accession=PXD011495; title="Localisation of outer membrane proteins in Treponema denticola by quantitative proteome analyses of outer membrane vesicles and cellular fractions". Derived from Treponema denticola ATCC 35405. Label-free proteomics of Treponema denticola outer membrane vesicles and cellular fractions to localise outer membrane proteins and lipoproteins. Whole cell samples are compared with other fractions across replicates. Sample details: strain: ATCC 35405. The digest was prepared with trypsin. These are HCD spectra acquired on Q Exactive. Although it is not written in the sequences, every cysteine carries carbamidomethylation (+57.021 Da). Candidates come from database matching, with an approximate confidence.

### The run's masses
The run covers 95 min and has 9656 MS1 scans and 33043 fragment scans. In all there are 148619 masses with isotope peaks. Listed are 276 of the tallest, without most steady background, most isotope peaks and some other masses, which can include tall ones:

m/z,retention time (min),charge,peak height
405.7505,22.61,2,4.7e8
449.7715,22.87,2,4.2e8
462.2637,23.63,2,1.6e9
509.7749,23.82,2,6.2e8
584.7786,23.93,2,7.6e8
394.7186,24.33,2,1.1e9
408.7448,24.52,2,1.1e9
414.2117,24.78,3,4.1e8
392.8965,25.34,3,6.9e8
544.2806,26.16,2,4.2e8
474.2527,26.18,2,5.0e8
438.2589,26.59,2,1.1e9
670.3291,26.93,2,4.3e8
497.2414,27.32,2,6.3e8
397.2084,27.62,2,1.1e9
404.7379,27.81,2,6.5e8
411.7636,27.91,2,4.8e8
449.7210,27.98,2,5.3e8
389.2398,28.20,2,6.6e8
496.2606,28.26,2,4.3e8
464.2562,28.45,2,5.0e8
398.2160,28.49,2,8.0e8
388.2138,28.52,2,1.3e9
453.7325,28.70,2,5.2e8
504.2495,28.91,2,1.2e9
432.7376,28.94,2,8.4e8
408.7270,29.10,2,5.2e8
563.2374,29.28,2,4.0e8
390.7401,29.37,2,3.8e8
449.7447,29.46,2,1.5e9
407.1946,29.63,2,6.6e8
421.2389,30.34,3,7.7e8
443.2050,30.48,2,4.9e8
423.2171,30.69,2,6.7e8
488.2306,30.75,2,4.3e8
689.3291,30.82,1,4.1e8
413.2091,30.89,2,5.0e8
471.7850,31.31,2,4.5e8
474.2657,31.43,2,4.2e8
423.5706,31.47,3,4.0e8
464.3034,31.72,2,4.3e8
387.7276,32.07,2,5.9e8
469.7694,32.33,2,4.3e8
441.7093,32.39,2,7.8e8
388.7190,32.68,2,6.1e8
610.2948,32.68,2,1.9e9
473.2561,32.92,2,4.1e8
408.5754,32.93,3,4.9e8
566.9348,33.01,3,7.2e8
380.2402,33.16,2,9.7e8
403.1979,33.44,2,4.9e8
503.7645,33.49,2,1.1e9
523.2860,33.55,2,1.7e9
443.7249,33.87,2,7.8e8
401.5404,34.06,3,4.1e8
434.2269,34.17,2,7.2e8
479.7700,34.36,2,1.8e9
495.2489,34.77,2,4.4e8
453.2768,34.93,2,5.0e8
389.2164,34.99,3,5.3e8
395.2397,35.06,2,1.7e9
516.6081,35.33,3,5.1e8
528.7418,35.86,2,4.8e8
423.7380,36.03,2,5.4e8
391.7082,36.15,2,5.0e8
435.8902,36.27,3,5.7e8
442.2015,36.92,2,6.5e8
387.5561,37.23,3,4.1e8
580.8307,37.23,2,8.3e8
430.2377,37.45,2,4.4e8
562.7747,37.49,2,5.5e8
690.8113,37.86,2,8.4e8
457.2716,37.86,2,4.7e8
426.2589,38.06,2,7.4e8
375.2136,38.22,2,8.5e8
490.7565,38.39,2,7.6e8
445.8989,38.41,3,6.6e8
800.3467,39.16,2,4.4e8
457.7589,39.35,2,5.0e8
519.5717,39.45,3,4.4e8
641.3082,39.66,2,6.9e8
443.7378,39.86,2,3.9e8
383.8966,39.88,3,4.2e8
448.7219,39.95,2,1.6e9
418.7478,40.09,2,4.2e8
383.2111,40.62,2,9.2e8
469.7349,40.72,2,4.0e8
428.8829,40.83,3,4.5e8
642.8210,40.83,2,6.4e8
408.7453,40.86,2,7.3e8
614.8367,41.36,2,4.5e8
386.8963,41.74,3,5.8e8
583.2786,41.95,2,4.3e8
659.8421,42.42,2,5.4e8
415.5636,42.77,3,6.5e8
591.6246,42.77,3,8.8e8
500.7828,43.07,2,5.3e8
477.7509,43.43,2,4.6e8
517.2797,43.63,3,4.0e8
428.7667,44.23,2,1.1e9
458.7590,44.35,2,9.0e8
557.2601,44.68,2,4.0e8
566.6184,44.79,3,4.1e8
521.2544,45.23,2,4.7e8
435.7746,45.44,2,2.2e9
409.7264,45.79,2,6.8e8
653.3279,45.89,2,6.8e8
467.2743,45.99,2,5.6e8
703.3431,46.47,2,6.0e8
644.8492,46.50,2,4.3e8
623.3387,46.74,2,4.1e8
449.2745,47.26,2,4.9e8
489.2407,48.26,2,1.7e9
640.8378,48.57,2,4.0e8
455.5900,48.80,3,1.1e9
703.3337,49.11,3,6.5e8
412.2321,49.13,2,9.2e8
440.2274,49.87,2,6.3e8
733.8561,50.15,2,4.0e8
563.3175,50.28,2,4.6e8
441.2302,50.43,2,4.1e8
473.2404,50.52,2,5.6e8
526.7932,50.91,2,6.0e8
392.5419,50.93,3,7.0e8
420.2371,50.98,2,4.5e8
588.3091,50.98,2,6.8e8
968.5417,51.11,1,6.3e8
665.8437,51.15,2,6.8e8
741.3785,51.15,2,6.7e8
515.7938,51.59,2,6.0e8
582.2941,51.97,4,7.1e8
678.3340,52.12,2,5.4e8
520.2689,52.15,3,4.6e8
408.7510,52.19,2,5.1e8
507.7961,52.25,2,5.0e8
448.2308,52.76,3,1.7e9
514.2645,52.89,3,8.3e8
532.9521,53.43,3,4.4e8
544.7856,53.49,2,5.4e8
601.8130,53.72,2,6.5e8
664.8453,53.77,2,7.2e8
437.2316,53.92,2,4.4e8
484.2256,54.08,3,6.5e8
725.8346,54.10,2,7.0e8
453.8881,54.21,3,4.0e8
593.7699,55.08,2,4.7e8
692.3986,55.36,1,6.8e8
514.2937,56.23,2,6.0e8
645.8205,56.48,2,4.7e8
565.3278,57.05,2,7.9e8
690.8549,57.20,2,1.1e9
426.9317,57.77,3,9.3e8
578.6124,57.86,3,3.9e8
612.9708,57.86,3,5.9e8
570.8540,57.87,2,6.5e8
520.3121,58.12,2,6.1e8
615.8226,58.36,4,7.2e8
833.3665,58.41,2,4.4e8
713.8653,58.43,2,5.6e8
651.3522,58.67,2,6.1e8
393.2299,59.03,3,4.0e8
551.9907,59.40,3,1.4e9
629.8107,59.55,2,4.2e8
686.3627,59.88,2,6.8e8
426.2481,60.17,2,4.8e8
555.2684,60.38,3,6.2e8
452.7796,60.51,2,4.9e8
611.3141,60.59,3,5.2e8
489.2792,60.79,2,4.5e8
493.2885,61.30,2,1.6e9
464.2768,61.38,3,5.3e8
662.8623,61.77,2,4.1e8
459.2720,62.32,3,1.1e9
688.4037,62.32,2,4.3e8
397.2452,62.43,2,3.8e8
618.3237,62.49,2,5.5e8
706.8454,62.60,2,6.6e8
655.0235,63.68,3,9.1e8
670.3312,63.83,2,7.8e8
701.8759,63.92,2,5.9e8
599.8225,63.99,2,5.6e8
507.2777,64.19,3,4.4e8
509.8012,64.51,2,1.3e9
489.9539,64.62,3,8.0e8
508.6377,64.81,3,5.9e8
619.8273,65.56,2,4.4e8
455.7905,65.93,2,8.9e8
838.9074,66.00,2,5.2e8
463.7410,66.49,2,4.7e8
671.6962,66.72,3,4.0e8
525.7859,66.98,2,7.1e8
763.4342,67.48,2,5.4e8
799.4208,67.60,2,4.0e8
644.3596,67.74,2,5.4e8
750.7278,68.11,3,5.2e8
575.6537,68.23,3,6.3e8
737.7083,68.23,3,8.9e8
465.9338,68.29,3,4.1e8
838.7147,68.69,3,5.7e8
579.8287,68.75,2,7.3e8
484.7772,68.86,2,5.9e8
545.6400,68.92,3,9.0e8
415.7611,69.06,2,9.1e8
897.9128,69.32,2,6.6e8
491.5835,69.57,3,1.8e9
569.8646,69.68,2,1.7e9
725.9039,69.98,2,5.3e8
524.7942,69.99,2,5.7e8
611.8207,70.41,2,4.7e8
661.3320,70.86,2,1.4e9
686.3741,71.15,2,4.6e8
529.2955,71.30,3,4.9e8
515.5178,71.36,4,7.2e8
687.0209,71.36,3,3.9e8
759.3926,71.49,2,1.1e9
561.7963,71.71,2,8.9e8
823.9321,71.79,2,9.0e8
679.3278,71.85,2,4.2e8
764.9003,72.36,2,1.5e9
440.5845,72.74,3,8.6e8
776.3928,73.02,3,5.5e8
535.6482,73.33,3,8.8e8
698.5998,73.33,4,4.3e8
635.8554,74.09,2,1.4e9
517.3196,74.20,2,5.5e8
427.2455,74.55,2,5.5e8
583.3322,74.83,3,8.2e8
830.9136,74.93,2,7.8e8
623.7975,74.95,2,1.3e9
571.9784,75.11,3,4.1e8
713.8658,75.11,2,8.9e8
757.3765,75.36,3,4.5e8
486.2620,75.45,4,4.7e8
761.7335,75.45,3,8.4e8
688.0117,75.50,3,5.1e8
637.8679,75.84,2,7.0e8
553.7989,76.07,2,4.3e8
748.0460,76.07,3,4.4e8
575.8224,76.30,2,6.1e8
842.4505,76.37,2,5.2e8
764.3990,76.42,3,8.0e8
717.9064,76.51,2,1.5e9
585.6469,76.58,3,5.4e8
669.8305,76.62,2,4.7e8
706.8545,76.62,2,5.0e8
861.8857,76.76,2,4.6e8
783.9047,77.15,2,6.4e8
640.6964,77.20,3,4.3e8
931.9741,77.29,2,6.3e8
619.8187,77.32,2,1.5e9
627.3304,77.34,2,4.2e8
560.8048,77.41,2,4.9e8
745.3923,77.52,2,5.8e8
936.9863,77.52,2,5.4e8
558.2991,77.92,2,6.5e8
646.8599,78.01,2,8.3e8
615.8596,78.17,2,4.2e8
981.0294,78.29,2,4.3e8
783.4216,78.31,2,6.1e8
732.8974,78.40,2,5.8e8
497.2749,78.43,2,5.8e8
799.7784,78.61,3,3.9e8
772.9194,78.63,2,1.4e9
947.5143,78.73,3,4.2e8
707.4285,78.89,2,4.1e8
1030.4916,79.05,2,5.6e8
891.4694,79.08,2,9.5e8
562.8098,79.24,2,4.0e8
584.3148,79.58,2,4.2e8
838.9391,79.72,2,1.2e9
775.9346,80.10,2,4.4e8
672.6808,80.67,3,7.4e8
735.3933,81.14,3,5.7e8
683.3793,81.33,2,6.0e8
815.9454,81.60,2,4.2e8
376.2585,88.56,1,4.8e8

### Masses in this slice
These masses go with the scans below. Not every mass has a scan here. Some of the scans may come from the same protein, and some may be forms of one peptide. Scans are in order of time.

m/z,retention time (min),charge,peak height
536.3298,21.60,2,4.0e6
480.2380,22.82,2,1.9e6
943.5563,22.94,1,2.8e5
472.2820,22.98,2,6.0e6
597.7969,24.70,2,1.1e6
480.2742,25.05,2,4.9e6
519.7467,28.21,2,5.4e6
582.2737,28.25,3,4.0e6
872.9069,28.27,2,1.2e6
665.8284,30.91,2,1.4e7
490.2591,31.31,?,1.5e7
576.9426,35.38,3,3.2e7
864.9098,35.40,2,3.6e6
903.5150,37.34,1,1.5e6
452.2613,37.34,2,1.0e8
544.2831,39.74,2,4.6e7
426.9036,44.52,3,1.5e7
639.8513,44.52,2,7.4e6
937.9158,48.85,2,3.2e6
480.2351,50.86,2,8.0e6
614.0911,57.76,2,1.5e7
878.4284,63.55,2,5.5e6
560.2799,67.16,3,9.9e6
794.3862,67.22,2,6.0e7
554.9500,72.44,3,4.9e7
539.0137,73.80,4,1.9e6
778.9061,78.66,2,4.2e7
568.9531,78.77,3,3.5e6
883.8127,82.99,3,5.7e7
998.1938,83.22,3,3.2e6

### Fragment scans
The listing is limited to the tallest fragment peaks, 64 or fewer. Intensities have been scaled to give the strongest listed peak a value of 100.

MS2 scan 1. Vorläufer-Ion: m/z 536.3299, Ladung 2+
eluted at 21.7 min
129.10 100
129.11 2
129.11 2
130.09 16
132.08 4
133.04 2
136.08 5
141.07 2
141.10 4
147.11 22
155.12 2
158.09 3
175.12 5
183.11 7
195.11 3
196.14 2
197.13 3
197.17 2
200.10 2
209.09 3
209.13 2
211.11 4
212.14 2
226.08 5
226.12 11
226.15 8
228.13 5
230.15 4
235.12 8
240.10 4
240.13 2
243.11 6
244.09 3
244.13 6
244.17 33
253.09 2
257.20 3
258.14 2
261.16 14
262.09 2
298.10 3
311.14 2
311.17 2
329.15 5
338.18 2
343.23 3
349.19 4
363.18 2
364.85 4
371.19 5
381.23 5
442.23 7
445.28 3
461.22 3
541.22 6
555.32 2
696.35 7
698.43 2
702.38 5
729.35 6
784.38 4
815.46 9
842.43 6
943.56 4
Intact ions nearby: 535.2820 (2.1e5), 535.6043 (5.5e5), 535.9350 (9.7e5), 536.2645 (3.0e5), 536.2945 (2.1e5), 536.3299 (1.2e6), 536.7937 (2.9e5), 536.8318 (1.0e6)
Proposed sequence: KKIEQAINK (confidence 0.99)
Fragment annotation: 129.10 y1-H2O, 130.09 y1-NH3, 147.11 y1, 244.13 y2-NH3, 257.20 b2, 261.16 y2, 311.14 EQA-H2O internal, 329.15 EQA internal, 371.19 IEQ internal, 442.23 IEQA internal, 445.28 y4, 698.43 b6, 702.38 y6, 815.46 y7, 943.56 y8

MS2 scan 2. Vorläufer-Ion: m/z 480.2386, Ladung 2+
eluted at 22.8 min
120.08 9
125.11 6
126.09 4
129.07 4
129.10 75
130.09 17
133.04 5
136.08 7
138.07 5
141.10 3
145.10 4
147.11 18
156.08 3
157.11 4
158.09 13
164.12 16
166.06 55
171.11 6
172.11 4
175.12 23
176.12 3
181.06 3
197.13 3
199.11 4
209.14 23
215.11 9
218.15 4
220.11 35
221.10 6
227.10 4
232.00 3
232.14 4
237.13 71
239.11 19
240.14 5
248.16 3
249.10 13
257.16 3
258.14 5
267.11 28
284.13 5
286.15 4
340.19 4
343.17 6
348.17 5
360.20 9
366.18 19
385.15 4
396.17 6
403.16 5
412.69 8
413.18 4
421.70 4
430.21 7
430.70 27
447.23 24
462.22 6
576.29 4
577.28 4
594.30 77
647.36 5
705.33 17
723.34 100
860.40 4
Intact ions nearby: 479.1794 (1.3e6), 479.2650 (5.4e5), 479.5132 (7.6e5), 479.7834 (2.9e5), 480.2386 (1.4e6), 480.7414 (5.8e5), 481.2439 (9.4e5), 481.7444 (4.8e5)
Proposed sequence: VHEFSGAGR (confidence 0.99)
Fragment annotation: 120.08 imm(F), 129.07 GA internal, 157.11 y1-H2O, 158.09 y1-NH3, 175.12 y1, 209.14 a2, 215.11 y2-NH3, 232.14 y2, 237.13 b2, 239.11 HE-CO internal, 249.10 HE-H2O internal, 267.11 HE internal, 286.15 y3-NH3, 343.17 y4-NH3, 348.17 b3-H2O, 360.20 y4, 366.18 b3, 421.70 y8-H2O 2+, 430.21 y5-NH3, 430.70 y8 2+, 447.23 y5, 576.29 y6-H2O, 594.30 y6, 705.33 y7-H2O, 723.34 y7, 860.40 y8

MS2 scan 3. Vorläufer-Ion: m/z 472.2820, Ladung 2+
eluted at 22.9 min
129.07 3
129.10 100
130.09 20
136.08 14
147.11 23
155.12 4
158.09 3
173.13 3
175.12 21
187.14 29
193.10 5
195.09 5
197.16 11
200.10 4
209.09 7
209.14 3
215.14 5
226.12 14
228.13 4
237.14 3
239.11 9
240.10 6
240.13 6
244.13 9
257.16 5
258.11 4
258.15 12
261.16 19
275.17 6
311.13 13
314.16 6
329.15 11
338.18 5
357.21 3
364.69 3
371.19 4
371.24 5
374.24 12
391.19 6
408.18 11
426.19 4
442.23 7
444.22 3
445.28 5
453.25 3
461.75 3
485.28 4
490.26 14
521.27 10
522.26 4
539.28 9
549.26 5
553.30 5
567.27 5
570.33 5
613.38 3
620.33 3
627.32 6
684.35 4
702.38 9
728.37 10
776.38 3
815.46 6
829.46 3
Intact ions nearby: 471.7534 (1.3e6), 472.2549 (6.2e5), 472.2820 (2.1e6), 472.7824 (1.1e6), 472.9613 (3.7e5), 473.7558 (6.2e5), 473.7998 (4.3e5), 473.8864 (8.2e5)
Relative to scan 1, the neutral mass is about 128.10 Da lighter. Shared peaks include scan 1's y1, y2, y4, y6 and y7. Moved by the same mass: that scan's b6 to 570.33 (b5 here).
Proposed sequence: KIEQAINK (confidence 0.99)
Fragment annotation: 129.10 y1-H2O, 130.09 y1-NH3, 147.11 y1, 244.13 y2-NH3, 261.16 y2, 311.13 EQA-H2O internal, 329.15 EQA internal, 357.21 y3-NH3, 371.19 IEQ internal, 374.24 y3, 442.23 IEQA internal, 445.28 y4, 553.30 b5-NH3, 570.33 b5, 702.38 y6, 815.46 y7

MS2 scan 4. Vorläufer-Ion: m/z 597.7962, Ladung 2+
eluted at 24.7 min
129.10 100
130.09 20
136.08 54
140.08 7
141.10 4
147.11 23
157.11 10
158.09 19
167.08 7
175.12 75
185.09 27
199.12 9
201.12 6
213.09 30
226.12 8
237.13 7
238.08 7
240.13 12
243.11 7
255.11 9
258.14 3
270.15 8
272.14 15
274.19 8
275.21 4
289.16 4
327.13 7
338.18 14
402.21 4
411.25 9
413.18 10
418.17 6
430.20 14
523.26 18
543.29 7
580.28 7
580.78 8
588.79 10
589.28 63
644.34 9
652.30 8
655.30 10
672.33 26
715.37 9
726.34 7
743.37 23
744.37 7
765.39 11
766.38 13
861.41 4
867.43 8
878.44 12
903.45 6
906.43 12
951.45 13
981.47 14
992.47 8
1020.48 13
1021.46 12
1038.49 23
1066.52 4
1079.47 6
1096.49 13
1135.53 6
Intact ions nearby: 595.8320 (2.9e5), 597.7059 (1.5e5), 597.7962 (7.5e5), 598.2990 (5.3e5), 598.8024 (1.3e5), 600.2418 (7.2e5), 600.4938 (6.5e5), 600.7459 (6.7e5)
Proposed sequence: RSGEIEAYNR (confidence 0.99)
Fragment annotation: 136.08 imm(Y), 157.11 y1-H2O, 158.09 y1-NH3, 175.12 y1, 272.14 y2-NH3, 289.16 y2, 402.21 a4, 413.18 b4-NH3, 430.20 b4, 523.26 y4, 543.29 b5, 588.79 precursor-H2O 2+, 589.28 precursor-NH3 2+, 644.34 a6, 652.30 y5, 655.30 b6-NH3, 672.33 b6, 715.37 a7, 726.34 b7-NH3, 743.37 b7, 765.39 y6, 878.44 a8, 906.43 b8, 951.45 y8, 992.47 a9, 1020.48 b9, 1021.46 y9-NH3, 1038.49 y9

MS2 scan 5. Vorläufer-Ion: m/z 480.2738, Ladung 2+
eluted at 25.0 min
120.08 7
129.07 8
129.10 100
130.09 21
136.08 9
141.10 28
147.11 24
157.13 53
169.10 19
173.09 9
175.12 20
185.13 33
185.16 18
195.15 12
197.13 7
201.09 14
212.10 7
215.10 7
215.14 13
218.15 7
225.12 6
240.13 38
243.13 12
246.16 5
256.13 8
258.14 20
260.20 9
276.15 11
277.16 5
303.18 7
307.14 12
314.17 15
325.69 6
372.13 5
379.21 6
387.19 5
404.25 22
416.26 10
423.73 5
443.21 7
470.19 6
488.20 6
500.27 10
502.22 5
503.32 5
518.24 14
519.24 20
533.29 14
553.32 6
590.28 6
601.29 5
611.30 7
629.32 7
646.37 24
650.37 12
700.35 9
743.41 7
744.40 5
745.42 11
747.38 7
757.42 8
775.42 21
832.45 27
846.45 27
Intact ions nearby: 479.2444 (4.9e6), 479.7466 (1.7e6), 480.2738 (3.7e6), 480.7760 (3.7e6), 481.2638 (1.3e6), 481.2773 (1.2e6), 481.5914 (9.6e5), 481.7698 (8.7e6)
Proposed sequence: LAELEKEK (confidence 0.99)
Fragment annotation: 129.10 y1-H2O, 130.09 y1-NH3, 147.11 y1, 157.13 a2, 185.13 b2, 258.14 y2-H2O, 276.15 y2, 314.17 b3, 379.21 y6-H2O 2+, 387.19 EKE internal, 404.25 y3, 423.73 y7 2+, 443.21 AELE internal, 500.27 ELEK internal, 533.29 y4, 646.37 y5, 775.42 y6, 846.45 y7

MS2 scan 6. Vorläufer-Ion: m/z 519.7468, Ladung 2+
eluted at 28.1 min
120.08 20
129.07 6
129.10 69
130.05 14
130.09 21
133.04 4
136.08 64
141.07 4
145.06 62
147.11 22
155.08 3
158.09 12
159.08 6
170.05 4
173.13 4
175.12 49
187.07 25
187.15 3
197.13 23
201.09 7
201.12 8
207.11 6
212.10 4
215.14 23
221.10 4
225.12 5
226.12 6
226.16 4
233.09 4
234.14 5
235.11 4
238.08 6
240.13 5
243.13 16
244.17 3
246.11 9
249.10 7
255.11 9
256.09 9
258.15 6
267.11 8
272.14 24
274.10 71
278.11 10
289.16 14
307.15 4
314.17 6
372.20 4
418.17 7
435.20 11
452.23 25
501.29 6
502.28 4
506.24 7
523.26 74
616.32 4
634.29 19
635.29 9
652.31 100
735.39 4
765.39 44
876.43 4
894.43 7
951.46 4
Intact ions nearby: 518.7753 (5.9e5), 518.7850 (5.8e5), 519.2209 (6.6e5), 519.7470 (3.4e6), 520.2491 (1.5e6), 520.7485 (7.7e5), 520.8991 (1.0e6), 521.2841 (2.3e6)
Relative to scan 4, the neutral mass is about 156.10 Da lighter. Shared peaks include that scan's y1, y2, y4, y5 and y6. Moved by the same mass: that scan's b4 to 274.10 (b3 here).
Proposed sequence: SGEIEAYNR (confidence 0.99)
Fragment annotation: 136.08 imm(Y), 145.06 b2, 158.09 y1-NH3, 159.08 GE-CO internal, 175.12 y1, 187.07 GE internal, 201.09 EA internal, 207.11 AY-CO internal, 215.14 EI-CO internal, 225.12 EI-H2O internal, 235.11 AY internal, 243.13 EI internal, 246.11 a3, 256.09 b3-H2O, 272.14 y2-NH3, 274.10 b3, 278.11 YN internal, 289.16 y2, 314.17 IEA internal, 435.20 y3-NH3, 452.23 y3, 506.24 y4-NH3, 523.26 y4, 634.29 y5-H2O, 652.31 y5, 765.39 y6, 894.43 y7

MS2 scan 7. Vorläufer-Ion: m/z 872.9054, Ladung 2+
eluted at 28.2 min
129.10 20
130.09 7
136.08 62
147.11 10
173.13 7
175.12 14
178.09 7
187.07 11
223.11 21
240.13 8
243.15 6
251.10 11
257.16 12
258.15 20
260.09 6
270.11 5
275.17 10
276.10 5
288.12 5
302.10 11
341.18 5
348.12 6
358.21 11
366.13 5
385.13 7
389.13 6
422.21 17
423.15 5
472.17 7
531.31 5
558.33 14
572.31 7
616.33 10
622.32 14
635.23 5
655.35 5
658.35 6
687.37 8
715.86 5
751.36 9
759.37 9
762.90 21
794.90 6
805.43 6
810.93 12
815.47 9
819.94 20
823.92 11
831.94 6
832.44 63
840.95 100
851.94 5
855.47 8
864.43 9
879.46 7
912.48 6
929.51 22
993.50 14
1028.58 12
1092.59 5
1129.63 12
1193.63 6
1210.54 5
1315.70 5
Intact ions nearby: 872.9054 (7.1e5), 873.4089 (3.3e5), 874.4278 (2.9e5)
Proposed sequence: YSDGETVNKESLM[+15.9949]QK (confidence 0.99)
Fragment annotation: 129.10 y1-H2O, 130.09 y1-NH3, 136.08 imm(Y), 147.11 y1, 223.11 a2, 251.10 b2, 257.16 y2-H2O, 258.15 y2-NH3, 260.09 SDG internal, 270.11 GET-H2O internal, 275.17 y2, 288.12 GET internal, 302.10 DGE internal, 348.12 b3-H2O, 358.21 y3-CH4SO, 366.13 b3, 389.13 SDGE internal, 422.21 y3, 423.15 b4, 558.33 y5-CH4SO, 622.32 y5, 635.23 b6-H2O, 687.37 y6-CH4SO, 751.36 y6, 815.47 y7-CH4SO, 879.46 y7, 929.51 y8-CH4SO, 993.50 y8, 1092.59 y9, 1129.63 y10-CH4SO, 1193.63 y10, 1210.54 b11

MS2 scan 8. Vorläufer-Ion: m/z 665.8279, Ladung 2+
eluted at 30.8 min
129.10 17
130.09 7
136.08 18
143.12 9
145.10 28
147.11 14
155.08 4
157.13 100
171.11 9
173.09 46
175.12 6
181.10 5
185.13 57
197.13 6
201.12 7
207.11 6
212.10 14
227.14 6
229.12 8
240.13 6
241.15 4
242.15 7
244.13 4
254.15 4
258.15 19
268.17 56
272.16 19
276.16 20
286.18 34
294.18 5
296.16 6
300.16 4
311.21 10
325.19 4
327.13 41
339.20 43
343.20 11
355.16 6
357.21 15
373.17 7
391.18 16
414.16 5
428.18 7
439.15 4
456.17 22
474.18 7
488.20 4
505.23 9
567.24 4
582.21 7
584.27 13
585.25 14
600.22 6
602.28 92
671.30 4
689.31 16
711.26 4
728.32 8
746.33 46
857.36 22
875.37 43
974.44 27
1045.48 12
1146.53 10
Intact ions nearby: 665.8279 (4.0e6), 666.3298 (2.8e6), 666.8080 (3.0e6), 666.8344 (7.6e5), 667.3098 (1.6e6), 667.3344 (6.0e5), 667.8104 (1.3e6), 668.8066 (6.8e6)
Proposed sequence: AITAVEGSPNDEK (confidence 0.99)
Fragment annotation: 129.10 y1-H2O, 130.09 y1-NH3, 143.12 AV-CO internal, 145.10 TA-CO internal, 147.11 y1, 155.08 TA-H2O internal, 157.13 a2, 171.11 AV internal, 173.09 TA internal, 185.13 b2, 201.12 VE-CO internal, 212.10 PN internal, 229.12 VE internal, 254.15 TAV-H2O internal, 258.15 y2-H2O, 268.17 b3-H2O, 272.16 TAV internal, 276.16 y2, 286.18 b3, 300.16 AVE internal, 327.13 PND internal, 339.20 b4-H2O, 357.21 b4, 373.17 y3-H2O, 391.18 y3, 414.16 SPND internal, 456.17 PNDE internal, 488.20 y4-NH3, 505.23 y4, 584.27 y5-H2O, 585.25 y5-NH3, 602.28 y5, 671.30 y6-H2O, 689.31 y6, 728.32 y7-H2O, 746.33 y7, 857.36 y8-H2O, 875.37 y8, 974.44 y9, 1045.48 y10, 1146.53 y11

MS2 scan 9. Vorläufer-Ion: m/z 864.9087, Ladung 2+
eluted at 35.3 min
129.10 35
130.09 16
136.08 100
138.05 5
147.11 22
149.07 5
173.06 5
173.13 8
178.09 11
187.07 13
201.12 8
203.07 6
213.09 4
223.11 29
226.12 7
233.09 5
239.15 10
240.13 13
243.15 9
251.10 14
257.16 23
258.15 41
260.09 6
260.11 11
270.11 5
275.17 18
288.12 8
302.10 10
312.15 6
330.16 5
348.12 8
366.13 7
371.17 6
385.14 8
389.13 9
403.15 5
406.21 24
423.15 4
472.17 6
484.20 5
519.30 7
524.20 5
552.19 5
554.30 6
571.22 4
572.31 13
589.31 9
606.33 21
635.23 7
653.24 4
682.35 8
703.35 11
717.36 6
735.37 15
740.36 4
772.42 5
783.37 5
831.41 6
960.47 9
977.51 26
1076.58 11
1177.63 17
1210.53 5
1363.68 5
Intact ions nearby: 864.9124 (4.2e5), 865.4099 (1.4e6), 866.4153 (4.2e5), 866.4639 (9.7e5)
Relative to scan 7, the neutral mass is about 15.99 Da lighter. The peaks in common include scan 7's b2, b3, b4, b11, y1 and y2. Shifted by that mass: that scan's y3 to 406.21, y5 to 606.33, y6 to 735.37, y8 to 977.51, y9 to 1076.58.
Proposed sequence: YSDGETVNKESLMQK (confidence 0.99)
Fragment annotation: 129.10 y1-H2O, 130.09 y1-NH3, 136.08 imm(Y), 147.11 y1, 173.06 DG internal, 173.13 TV-CO internal, 187.07 GE internal, 201.12 TV internal, 203.07 SD internal, 223.11 a2, 233.09 b2-H2O, 243.15 NK internal, 251.10 b2, 257.16 y2-H2O, 258.15 y2-NH3, 260.09 SDG internal, 270.11 GET-H2O internal, 275.17 y2, 288.12 GET internal, 302.10 DGE internal, 312.15 ETV-H2O internal, 330.16 ETV internal, 348.12 b3-H2O, 366.13 b3, 389.13 SDGE internal, 403.15 DGET internal, 406.21 y3, 423.15 b4, 519.30 y4, 524.20 a5, 552.19 b5, 589.31 y10 2+, 606.33 y5, 635.23 b6-H2O, 653.24 b6, 682.35 y12 2+, 717.36 y6-H2O, 735.37 y6, 783.37 y14 2+, 960.47 y8-NH3, 977.51 y8, 1076.58 y9, 1177.63 y10, 1210.53 b11, 1363.68 y12

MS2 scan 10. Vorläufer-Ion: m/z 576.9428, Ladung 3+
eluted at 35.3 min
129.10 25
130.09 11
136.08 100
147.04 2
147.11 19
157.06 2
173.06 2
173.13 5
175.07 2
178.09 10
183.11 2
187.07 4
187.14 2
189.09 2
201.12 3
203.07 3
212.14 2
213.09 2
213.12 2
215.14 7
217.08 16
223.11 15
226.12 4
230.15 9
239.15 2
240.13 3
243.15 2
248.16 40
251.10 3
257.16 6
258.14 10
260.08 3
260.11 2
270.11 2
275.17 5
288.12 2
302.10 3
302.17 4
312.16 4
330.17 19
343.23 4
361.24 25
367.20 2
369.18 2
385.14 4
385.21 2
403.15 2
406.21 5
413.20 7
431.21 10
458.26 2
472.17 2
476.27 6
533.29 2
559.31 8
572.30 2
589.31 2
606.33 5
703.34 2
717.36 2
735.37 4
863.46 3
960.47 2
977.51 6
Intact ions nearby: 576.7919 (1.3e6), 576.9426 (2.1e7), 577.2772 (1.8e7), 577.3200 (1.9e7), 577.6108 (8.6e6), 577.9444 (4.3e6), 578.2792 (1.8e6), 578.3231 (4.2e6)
Same neutral mass as scan 9, in a different charge state and at about the same time. Shared peaks include that scan's b2, y1, y2, y3, y5, y6 and y8.
Proposed sequence: YSDGETVNKESLMQK (confidence 0.99)
Fragment annotation: 129.10 y1-H2O, 130.09 y1-NH3, 136.08 imm(Y), 147.11 y1, 173.06 DG internal, 173.13 TV-CO internal, 175.07 SD-CO internal, 183.11 TV-H2O internal, 187.07 GE internal, 189.09 ES-CO internal, 201.12 TV internal, 203.07 SD internal, 217.08 ES internal, 223.11 a2, 243.15 NK internal, 251.10 b2, 257.16 y2-H2O, 258.14 y2-NH3, 260.11 MQ internal, 270.11 GET-H2O internal, 275.17 y2, 288.12 GET internal, 302.10 DGE internal, 312.16 ETV-H2O internal, 330.17 ETV internal, 403.15 DGET internal, 406.21 y3, 458.26 KESL internal, 606.33 y5, 717.36 y6-H2O, 735.37 y6, 863.46 y7, 977.51 y8

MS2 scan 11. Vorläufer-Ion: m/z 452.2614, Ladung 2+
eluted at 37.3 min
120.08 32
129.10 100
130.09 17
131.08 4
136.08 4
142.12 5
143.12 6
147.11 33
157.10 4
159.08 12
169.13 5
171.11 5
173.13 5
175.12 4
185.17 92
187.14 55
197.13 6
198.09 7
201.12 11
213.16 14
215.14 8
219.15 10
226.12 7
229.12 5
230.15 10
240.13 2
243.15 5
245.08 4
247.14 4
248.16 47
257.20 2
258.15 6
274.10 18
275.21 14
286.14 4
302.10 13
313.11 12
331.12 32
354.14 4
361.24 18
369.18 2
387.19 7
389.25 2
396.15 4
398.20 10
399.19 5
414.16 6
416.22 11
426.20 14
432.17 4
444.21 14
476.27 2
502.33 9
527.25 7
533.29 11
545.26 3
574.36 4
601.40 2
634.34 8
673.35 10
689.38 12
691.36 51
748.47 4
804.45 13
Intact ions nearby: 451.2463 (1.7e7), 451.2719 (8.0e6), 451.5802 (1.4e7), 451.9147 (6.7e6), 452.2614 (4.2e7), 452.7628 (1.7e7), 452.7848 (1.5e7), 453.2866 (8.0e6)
Proposed sequence: VLGTGDITK (confidence 0.99)
Fragment annotation: 129.10 y1-H2O, 130.09 y1-NH3, 147.11 y1, 185.17 a2, 213.16 b2, 230.15 y2-H2O, 248.16 y2, 258.15 y5-H2O 2+, 274.10 TGD internal, 286.14 GDI internal, 331.12 GTGD internal, 361.24 y3, 476.27 y4, 533.29 y5, 634.34 y6, 673.35 y7-H2O, 691.36 y7, 804.45 y8
Looks chimeric with: GVFVLNKK, charge 2, m/z 452.78; its peaks: 157.10 b2, 275.21 y2, 389.25 y3, 502.33 y4, 601.40 y5, 748.47 y6

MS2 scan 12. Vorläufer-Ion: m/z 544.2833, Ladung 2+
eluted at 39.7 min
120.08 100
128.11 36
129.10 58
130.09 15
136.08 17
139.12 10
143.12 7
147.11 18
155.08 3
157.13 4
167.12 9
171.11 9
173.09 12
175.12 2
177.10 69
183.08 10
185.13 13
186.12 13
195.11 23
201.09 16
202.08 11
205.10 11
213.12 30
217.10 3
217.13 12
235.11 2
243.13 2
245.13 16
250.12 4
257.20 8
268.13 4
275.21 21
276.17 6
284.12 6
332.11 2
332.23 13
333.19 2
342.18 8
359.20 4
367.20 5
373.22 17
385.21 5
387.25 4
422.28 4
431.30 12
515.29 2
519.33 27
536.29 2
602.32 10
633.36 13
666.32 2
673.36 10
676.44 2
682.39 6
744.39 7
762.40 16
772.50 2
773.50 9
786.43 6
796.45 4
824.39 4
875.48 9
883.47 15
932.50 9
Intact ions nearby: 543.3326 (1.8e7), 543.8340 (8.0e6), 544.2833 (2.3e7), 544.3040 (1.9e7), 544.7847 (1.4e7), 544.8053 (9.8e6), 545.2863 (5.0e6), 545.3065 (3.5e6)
Proposed sequence: GFSNYPFKK (confidence 0.99)
Fragment annotation: 120.08 imm(F), 129.10 y1-H2O, 130.09 y1-NH3, 136.08 imm(Y), 147.11 y1, 177.10 a2, 205.10 b2, 257.20 y2-H2O, 275.21 y2, 333.19 y5-NH3 2+, 373.22 PFK internal, 422.28 y3, 519.33 y4, 536.29 YPFK internal, 682.39 y5, 883.47 y7

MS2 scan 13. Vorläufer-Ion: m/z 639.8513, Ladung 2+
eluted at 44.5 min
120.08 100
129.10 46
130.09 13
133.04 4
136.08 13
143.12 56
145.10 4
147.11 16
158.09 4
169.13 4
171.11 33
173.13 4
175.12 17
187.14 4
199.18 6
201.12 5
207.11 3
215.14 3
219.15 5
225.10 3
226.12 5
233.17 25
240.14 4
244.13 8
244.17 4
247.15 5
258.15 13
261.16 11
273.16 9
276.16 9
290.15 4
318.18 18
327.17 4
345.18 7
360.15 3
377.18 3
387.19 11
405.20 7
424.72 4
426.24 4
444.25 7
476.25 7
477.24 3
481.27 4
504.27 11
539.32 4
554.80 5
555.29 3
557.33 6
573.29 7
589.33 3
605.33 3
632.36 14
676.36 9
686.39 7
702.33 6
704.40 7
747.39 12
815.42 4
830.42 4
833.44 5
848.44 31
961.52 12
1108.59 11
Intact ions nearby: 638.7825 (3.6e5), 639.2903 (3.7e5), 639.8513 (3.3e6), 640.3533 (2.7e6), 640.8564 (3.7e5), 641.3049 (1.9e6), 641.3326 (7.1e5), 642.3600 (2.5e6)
Proposed sequence: AVFLTDKVEEK (confidence 0.99)
Fragment annotation: 120.08 imm(F), 129.10 y1-H2O, 130.09 y1-NH3, 143.12 a2, 147.11 y1, 171.11 b2, 187.14 LT-CO internal, 215.14 LT internal, 219.15 VF-CO internal, 233.17 FL-CO internal, 244.13 DK internal, 247.15 VF internal, 258.15 y2-H2O, 261.16 FL internal, 276.16 y2, 318.18 b3, 327.17 TDK-H2O internal, 345.18 TDK internal, 387.19 y3-H2O, 405.20 y3, 424.72 y7 2+, 444.25 TDKV internal, 477.24 FLTD internal, 481.27 y8 2+, 504.27 y4, 554.80 y9 2+, 632.36 y5, 747.39 y6, 830.42 y7-H2O, 848.44 y7, 961.52 y8, 1108.59 y9

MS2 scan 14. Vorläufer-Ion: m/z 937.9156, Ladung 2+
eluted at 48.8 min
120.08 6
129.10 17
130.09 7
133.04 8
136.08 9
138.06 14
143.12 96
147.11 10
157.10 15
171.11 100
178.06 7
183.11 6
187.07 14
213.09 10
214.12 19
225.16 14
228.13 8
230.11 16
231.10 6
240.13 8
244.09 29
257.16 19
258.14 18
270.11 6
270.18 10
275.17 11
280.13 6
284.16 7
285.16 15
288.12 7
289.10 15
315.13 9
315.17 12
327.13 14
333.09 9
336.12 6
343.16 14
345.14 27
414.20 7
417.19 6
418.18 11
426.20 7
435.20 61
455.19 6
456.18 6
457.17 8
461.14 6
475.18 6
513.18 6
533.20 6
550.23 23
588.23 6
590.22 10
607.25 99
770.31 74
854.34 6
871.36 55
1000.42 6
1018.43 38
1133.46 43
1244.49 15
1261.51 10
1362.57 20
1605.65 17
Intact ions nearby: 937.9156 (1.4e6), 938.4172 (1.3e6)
Proposed sequence: AVVGGETQDFTYGDCQK (confidence 0.99)
Fragment annotation: 120.08 imm(F), 129.10 y1-H2O, 130.09 y1-NH3, 133.04 imm(C(cam)), 136.08 imm(Y), 143.12 a2, 147.11 y1, 157.10 VG internal, 171.11 b2, 187.07 GE internal, 213.09 ET-H2O internal, 214.12 VGG internal, 230.11 TQ internal, 231.10 ET internal, 244.09 QD internal, 257.16 y2-H2O, 258.14 y2-NH3, 270.11 GET-H2O internal, 270.18 b3, 275.17 y2, 288.12 GET internal, 289.10 CQ internal, 327.13 TQD-H2O internal, 333.09 GDC internal, 336.12 YGD internal, 343.16 VGGE internal, 345.14 TQD internal, 417.19 y3-H2O, 418.18 y3-NH3, 435.20 y3, 461.14 GDCQ internal, 533.20 y4-NH3, 550.23 y4, 590.22 y5-NH3, 607.25 y5, 770.31 y6, 854.34 y7-NH3, 871.36 y7, 1000.42 y8-H2O, 1018.43 y8, 1133.46 y9, 1244.49 y10-NH3, 1261.51 y10, 1362.57 y11, 1605.65 y14

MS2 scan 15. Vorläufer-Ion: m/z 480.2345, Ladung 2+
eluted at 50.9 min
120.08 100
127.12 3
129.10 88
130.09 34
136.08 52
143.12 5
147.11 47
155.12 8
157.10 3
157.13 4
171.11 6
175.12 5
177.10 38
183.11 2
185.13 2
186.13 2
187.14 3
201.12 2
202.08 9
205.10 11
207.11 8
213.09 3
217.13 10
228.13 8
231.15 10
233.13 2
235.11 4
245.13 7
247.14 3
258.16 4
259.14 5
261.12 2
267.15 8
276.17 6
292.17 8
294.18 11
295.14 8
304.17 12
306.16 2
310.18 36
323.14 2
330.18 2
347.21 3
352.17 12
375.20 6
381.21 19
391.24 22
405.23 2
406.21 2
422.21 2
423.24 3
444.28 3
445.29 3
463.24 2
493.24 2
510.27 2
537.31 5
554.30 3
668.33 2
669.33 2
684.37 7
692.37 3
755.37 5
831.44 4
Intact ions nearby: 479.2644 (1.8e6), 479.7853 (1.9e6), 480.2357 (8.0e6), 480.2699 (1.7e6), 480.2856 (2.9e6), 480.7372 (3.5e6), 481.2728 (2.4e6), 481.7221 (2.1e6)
Compared with scan 12, the neutral mass is about 128.10 Da lighter. Shared peaks include that scan's b2 and y1. Shifted by that mass: that scan's y3 to 294.18 (y2 here), y4 to 391.24 (y3 here), y5 to 554.30 (y4 here), y7 to 755.37 (y6 here).
Proposed sequence: GFSNYPFK (confidence 0.95)
Fragment annotation: 120.08 imm(F), 129.10 y1-H2O, 130.09 y1-NH3, 136.08 imm(Y), 147.11 y1, 177.10 a2, 202.08 SN internal, 205.10 b2, 207.11 FS-CO internal, 217.13 PF-CO internal, 233.13 YP-CO internal, 235.11 FS internal, 245.13 PF internal, 261.12 YP internal, 276.17 y2-H2O, 294.18 y2, 391.24 y3, 554.30 y4, 755.37 y6

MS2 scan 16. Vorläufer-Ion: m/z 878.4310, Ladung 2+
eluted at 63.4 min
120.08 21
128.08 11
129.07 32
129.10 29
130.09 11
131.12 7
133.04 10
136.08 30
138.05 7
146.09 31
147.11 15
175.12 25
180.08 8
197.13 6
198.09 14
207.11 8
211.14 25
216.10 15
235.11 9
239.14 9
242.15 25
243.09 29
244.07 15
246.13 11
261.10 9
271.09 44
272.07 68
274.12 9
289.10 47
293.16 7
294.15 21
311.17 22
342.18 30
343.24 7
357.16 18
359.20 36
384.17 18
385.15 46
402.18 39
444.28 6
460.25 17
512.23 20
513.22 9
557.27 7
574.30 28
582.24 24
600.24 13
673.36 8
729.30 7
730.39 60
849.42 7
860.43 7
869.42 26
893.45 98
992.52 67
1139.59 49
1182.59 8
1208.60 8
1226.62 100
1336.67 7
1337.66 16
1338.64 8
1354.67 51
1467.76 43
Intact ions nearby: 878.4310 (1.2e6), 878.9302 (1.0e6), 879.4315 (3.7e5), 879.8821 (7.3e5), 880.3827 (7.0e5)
Proposed sequence: QCLQSFVYGVNTPSR (confidence 0.99)
Fragment annotation: 120.08 imm(F), 133.04 imm(C(cam)), 136.08 imm(Y), 175.12 y1, 198.09 QS-H2O internal, 207.11 SF-CO internal, 216.10 QS internal, 235.11 SF internal, 242.15 LQ internal, 246.13 CL-CO internal, 261.10 a2, 271.09 b2-H2O, 272.07 b2-NH3, 274.12 CL internal, 289.10 b2, 342.18 y3-NH3, 359.20 y3, 384.17 b3-H2O, 385.15 b3-NH3, 402.18 b3, 460.25 y4, 512.23 b4-H2O, 513.22 b4-NH3, 557.27 y5-NH3, 574.30 y5, 600.24 b5-NH3, 673.36 y6, 730.39 y7, 869.42 precursor-H2O 2+, 893.45 y8, 992.52 y9, 1139.59 y10, 1208.60 y11-H2O, 1226.62 y11, 1336.67 y12-H2O, 1337.66 y12-NH3, 1354.67 y12, 1467.76 y13

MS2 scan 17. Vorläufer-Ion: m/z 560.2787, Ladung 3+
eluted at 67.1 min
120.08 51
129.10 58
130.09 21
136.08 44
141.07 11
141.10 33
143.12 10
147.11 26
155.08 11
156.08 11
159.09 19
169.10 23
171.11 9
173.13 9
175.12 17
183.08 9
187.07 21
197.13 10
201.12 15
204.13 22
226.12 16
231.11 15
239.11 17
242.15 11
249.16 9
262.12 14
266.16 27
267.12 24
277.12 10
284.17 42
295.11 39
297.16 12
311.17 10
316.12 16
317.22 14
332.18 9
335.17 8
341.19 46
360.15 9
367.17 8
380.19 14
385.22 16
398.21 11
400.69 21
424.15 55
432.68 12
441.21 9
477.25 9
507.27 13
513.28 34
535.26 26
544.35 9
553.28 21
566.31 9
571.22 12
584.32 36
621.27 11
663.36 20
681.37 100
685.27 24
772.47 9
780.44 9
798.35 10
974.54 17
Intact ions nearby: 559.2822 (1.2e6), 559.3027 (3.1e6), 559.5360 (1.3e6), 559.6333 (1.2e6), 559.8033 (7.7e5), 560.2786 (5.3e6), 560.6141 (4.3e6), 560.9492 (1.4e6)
Proposed sequence: M[+15.9949]FEFNLTVPAGATHK (confidence 0.99)
Fragment annotation: 120.08 imm(F), 129.10 y1-H2O, 130.09 y1-NH3, 141.10 PA-CO internal, 147.11 y1, 169.10 PA internal, 173.13 TV-CO internal, 197.13 VP internal, 201.12 TV internal, 226.12 PAG internal, 231.11 b2-CH4SO, 239.11 TH internal, 262.12 FN internal, 266.16 y2-H2O, 267.12 a2, 277.12 FE internal, 284.17 y2, 295.11 b2, 297.16 PAGA internal, 332.18 y7-H2O 2+, 341.19 y7 2+, 360.15 b3-CH4SO, 367.17 GATH internal, 385.22 y3, 398.21 PAGAT internal, 424.15 b3, 513.28 y5, 535.26 PAGATH internal, 566.31 y6-H2O, 571.22 b4, 584.32 y6, 621.27 b5-CH4SO, 663.36 y7-H2O, 681.37 y7, 685.27 b5, 780.44 y8, 798.35 b6

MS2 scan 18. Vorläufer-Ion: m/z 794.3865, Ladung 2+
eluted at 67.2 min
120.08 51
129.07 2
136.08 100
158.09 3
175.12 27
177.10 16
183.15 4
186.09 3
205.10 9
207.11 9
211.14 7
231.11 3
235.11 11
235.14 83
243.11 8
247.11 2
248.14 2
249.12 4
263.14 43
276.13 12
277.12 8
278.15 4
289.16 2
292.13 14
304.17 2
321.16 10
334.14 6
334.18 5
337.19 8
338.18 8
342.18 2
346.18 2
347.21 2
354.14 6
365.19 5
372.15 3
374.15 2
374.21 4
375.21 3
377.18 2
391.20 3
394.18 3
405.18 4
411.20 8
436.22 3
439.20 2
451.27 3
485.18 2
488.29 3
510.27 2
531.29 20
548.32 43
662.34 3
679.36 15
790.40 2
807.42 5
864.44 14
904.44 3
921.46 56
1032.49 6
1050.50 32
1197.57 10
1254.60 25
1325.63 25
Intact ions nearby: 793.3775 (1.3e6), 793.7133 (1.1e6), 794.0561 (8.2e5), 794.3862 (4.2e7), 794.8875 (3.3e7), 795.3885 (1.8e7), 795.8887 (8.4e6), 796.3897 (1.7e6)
Proposed sequence: VYAGFEGGQMPLYR (confidence 0.99)
Fragment annotation: 120.08 imm(F), 129.07 AG internal, 136.08 imm(Y), 158.09 y1-NH3, 175.12 y1, 177.10 GF-CO internal, 183.15 PL-CO internal, 186.09 GQ internal, 205.10 GF internal, 207.11 YA-CO internal, 211.14 PL internal, 235.11 YA internal, 235.14 a2, 243.11 GGQ internal, 249.12 FE-CO internal, 263.14 b2, 276.13 AGF internal, 277.12 FE internal, 292.13 YAG internal, 321.16 y2-NH3, 334.14 GFE internal, 334.18 b3, 338.18 y2, 342.18 MPL internal, 372.15 EGGQ internal, 374.15 GGQM internal, 374.21 PLY internal, 391.20 b4, 405.18 AGFE internal, 439.20 YAGF internal, 451.27 y3, 531.29 y4-NH3, 548.32 y4, 662.34 y5-NH3, 679.36 y5, 790.40 y6-NH3, 807.42 y6, 864.44 y7, 904.44 y8-NH3, 921.46 y8, 1032.49 y9-H2O, 1050.50 y9, 1197.57 y10, 1254.60 y11, 1325.63 y12

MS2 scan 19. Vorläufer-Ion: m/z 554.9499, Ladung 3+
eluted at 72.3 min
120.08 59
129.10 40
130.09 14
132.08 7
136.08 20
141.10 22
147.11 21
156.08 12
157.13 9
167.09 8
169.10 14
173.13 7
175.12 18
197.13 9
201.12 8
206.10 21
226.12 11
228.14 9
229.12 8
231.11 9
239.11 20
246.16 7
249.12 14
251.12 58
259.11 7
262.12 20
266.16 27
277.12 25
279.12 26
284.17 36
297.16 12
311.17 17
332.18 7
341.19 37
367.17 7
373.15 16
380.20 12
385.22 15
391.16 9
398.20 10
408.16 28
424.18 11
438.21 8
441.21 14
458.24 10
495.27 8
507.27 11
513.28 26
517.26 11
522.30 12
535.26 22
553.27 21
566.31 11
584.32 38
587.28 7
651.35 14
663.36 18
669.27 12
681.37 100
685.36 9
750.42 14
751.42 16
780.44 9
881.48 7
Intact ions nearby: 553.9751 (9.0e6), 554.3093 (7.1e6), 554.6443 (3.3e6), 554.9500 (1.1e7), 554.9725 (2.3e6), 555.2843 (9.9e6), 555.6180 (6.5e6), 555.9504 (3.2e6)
Compared with scan 17, this peptide measures about 15.99 Da lighter. Shared peaks include that scan's y1, y2, y3, y5, y6, y7, y7 2+ and y8. Moved by the same mass: scan 17's b3 to 408.16, b5 to 669.27.
Proposed sequence: MFEFNLTVPAGATHK (confidence 0.99)
Fragment annotation: 120.08 imm(F), 129.10 y1-H2O, 130.09 y1-NH3, 141.10 PA-CO internal, 147.11 y1, 169.10 PA internal, 173.13 TV-CO internal, 197.13 VP internal, 201.12 TV internal, 226.12 PAG internal, 228.14 NL internal, 239.11 TH internal, 249.12 FE-CO internal, 251.12 a2, 259.11 FE-H2O internal, 262.12 FN internal, 266.16 y2-H2O, 277.12 FE internal, 279.12 b2, 284.17 y2, 297.16 PAGA internal, 332.18 y7-H2O 2+, 341.19 y7 2+, 367.17 GATH internal, 373.15 EFN-H2O internal, 385.22 y3, 391.16 EFN internal, 398.20 PAGAT internal, 408.16 b3, 424.18 FEF internal, 495.27 y5-H2O, 513.28 y5, 535.26 PAGATH internal, 566.31 y6-H2O, 584.32 y6, 663.36 y7-H2O, 669.27 b5, 681.37 y7, 780.44 y8, 881.48 y9

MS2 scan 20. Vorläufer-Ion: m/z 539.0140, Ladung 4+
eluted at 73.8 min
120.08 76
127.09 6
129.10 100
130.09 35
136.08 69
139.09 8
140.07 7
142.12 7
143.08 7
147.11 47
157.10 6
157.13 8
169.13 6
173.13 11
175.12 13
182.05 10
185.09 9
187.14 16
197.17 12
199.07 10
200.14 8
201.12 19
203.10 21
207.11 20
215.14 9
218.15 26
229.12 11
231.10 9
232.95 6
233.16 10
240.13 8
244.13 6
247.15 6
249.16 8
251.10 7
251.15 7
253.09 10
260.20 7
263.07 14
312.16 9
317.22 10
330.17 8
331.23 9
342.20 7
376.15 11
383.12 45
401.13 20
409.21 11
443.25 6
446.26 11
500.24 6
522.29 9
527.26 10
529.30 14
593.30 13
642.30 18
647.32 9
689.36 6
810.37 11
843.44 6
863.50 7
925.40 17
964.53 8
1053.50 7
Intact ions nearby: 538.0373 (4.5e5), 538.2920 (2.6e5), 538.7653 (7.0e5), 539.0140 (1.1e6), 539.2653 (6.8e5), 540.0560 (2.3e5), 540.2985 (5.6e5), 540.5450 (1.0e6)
Proposed sequence: TEKDYFDRLDYLM[+15.9949]DIAK with an M+1 precursor (confidence 0.90)
Fragment annotation: 120.08 imm(F), 129.10 y1-H2O, 130.09 y1-NH3, 136.08 imm(Y), 147.11 y1, 200.14 y2-H2O, 201.12 y2-NH3, 203.10 a2, 218.15 y2, 231.10 b2, 331.23 y3, 376.15 LM[+15.9949]D internal, 446.26 y4, 500.24 DRLD internal, 529.30 y5-CH4SO, 593.30 y5, 642.30 b10 2+, 689.36 y6-NH3

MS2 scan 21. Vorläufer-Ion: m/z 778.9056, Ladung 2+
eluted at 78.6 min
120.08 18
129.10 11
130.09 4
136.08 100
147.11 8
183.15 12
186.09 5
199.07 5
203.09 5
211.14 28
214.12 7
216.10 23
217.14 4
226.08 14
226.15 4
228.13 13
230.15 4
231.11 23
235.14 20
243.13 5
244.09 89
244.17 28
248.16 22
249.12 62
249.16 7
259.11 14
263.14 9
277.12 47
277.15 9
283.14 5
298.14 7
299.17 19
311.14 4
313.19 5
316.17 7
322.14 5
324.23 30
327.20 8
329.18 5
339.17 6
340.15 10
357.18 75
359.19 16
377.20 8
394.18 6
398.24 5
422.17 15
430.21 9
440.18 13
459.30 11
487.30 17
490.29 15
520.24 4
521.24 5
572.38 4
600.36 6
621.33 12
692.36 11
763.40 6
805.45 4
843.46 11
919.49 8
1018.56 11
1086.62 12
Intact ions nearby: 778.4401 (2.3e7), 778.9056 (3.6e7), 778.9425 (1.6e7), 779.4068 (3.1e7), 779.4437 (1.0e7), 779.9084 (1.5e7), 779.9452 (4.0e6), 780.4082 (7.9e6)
Proposed sequence: EFYVVNLAMLETK (confidence 0.99)
Fragment annotation: 120.08 imm(F), 129.10 y1-H2O, 130.09 y1-NH3, 136.08 imm(Y), 147.11 y1, 230.15 y2-H2O, 248.16 y2, 249.12 a2, 259.11 b2-H2O, 277.12 b2, 299.17 NLA internal, 313.19 VVN internal, 316.17 LAM internal, 327.20 VNL internal, 359.19 y3-H2O, 377.20 y3, 398.24 VNLA internal, 422.17 b3-H2O, 430.21 NLAM internal, 440.18 b3, 490.29 y4, 521.24 b4-H2O, 621.33 y5, 692.36 y6, 805.45 y7, 919.49 y8, 1018.56 y9

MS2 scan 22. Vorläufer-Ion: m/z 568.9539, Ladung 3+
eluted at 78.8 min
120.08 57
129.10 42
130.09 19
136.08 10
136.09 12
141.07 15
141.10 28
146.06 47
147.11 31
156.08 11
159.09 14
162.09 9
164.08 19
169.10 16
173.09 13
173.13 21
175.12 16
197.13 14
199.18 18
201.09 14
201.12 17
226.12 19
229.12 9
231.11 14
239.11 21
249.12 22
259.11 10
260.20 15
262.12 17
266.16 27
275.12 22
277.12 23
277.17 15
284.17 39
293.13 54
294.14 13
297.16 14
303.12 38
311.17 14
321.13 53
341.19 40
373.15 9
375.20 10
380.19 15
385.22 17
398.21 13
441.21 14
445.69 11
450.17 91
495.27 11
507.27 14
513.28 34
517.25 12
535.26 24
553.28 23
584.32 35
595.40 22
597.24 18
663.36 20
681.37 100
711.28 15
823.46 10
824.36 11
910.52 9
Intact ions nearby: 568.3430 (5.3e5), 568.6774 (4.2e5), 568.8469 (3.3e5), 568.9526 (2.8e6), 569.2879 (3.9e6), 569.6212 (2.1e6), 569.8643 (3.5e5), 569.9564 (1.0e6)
Against scan 19, this peptide measures about 42.01 Da heavier. The peaks in common include that scan's y1, y2, y3, y5, y6, y7 and y7 2+. Shifted by that mass: scan 19's b2 to 321.13, b3 to 450.17, b5 to 711.28.
Proposed sequence: [+42.0106]-MFEFNLTVPAGATHK (confidence 0.99)
Fragment annotation: 120.08 imm(F), 129.10 y1-H2O, 130.09 y1-NH3, 141.10 PA-CO internal, 146.06 a1, 147.11 y1, 169.10 PA internal, 173.09 AT internal, 173.13 TV-CO internal, 197.13 VP internal, 201.12 TV internal, 226.12 PAG internal, 239.11 TH internal, 249.12 FE-CO internal, 259.11 FE-H2O internal, 262.12 FN internal, 266.16 y2-H2O, 277.12 FE internal, 284.17 y2, 293.13 a2, 297.16 PAGA internal, 303.12 b2-H2O, 321.13 b2, 341.19 y7 2+, 375.20 FNL internal, 385.22 y3, 398.21 PAGAT internal, 450.17 b3, 495.27 y5-H2O, 513.28 y5, 535.26 PAGATH internal, 584.32 y6, 597.24 b4, 663.36 y7-H2O, 681.37 y7, 711.28 b5, 824.36 b6

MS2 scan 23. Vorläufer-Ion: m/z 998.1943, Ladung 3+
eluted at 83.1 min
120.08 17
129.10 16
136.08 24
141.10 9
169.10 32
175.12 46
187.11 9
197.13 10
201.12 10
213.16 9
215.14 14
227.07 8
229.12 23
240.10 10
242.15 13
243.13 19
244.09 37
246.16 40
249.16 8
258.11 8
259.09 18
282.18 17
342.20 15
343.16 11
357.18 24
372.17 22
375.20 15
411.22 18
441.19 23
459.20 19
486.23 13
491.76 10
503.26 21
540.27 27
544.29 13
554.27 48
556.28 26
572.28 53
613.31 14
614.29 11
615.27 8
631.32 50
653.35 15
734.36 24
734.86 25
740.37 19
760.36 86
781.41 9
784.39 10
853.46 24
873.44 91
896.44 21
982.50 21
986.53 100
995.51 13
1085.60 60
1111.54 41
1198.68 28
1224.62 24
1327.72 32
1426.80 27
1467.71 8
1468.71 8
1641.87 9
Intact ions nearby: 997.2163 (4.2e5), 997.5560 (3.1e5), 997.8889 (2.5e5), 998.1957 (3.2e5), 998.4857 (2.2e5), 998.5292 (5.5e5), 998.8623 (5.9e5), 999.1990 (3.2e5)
Proposed sequence: YAHSIPAIEEIQDVVELVLIEQQEAR (confidence 0.99)
Fragment annotation: 136.08 imm(Y), 141.10 PA-CO internal, 169.10 PA internal, 175.12 y1, 201.12 SI internal, 213.16 LV internal, 215.14 IE-CO internal, 229.12 VE internal, 240.10 EQ-H2O internal, 242.15 IQ internal, 243.13 IE internal, 244.09 QD internal, 246.16 y2, 258.11 EQ internal, 259.09 EE internal, 282.18 IPA internal, 342.20 VEL internal, 343.16 QDV internal, 357.18 IQD internal, 372.17 b3, 375.20 y3, 411.22 PAIE internal, 441.19 b4-H2O, 459.20 b4, 486.23 y4-NH3, 491.76 b9 2+, 503.26 y4, 540.27 PAIEE internal, 544.29 a5, 554.27 b5-H2O, 556.28 b10 2+, 572.28 b5, 614.29 y5-NH3, 631.32 y5, 734.36 b13 2+, 734.86 b13 2+ 13C, 740.37 b7, 760.36 y6, 853.46 b8, 873.44 y7, 982.50 b9, 986.53 y8, 995.51 b18-NH3 2+, 1085.60 y9, 1111.54 b10, 1198.68 y10, 1224.62 b11, 1327.72 y11, 1426.80 y12, 1467.71 b13, 1468.71 b13 13C

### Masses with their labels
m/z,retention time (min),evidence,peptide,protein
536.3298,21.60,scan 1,KKIEQAINK,nrdD
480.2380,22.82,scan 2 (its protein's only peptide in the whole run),VHEFSGAGR,"Lipoprotein, putative (Q73L21) (rests on one peptide)"
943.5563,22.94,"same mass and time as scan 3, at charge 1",KIEQAINK,nrdD
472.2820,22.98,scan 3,KIEQAINK,nrdD
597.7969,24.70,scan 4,RSGEIEAYNR,nrdD
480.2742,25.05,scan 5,LAELEKEK,nrdD
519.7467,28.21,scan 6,SGEIEAYNR,nrdD
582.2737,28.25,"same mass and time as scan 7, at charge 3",YSDGETVNKESLM[+15.9949]QK,rplO
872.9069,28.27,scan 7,YSDGETVNKESLM[+15.9949]QK,rplO
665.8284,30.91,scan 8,AITAVEGSPNDEK,nrdD
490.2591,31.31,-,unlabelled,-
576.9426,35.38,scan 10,YSDGETVNKESLMQK,rplO
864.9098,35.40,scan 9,YSDGETVNKESLMQK,rplO
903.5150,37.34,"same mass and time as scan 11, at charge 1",VLGTGDITK,rplO
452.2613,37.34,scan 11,VLGTGDITK,rplO
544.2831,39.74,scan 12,GFSNYPFKK,rplO
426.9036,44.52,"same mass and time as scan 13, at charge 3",AVFLTDKVEEK,nrdD
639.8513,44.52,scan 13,AVFLTDKVEEK,nrdD
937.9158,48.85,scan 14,AVVGGETQDFTYGDCQK,nrdD
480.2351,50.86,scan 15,GFSNYPFK,rplO
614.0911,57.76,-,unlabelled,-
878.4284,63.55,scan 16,QCLQSFVYGVNTPSR,nrdD
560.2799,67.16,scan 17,M[+15.9949]FEFNLTVPAGATHK,rplO
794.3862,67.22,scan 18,VYAGFEGGQMPLYR,rplO
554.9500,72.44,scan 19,MFEFNLTVPAGATHK,rplO
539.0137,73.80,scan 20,TEKDYFDRLDYLM[+15.9949]DIAK with an M+1 precursor,nrdD
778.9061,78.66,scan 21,EFYVVNLAMLETK,rplO
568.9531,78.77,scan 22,[+42.0106]-MFEFNLTVPAGATHK,rplO
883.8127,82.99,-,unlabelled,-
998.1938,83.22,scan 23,YAHSIPAIEEIQDVVELVLIEQQEAR,nrdD

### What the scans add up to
- Scans 1, 3, 4, 5, 6, 8, 13, 14, 16, 20 and 23: 11 peptides of Anaerobic ribonucleoside-triphosphate reductase (nrdD, Q73N25). These scans cover residues 35-77, 86-111, 282-296, 321-337, 455-471 and 691-698 of its 708 residues.
- Scans 7, 9, 10, 11, 12, 15, 17, 18, 19, 21 and 22: 7 peptides of Large ribosomal subunit protein uL15 (rplO, Q73PL3). These scans cover residues 1-15, 46-59, 65-101 and 113-121 of its 150 residues.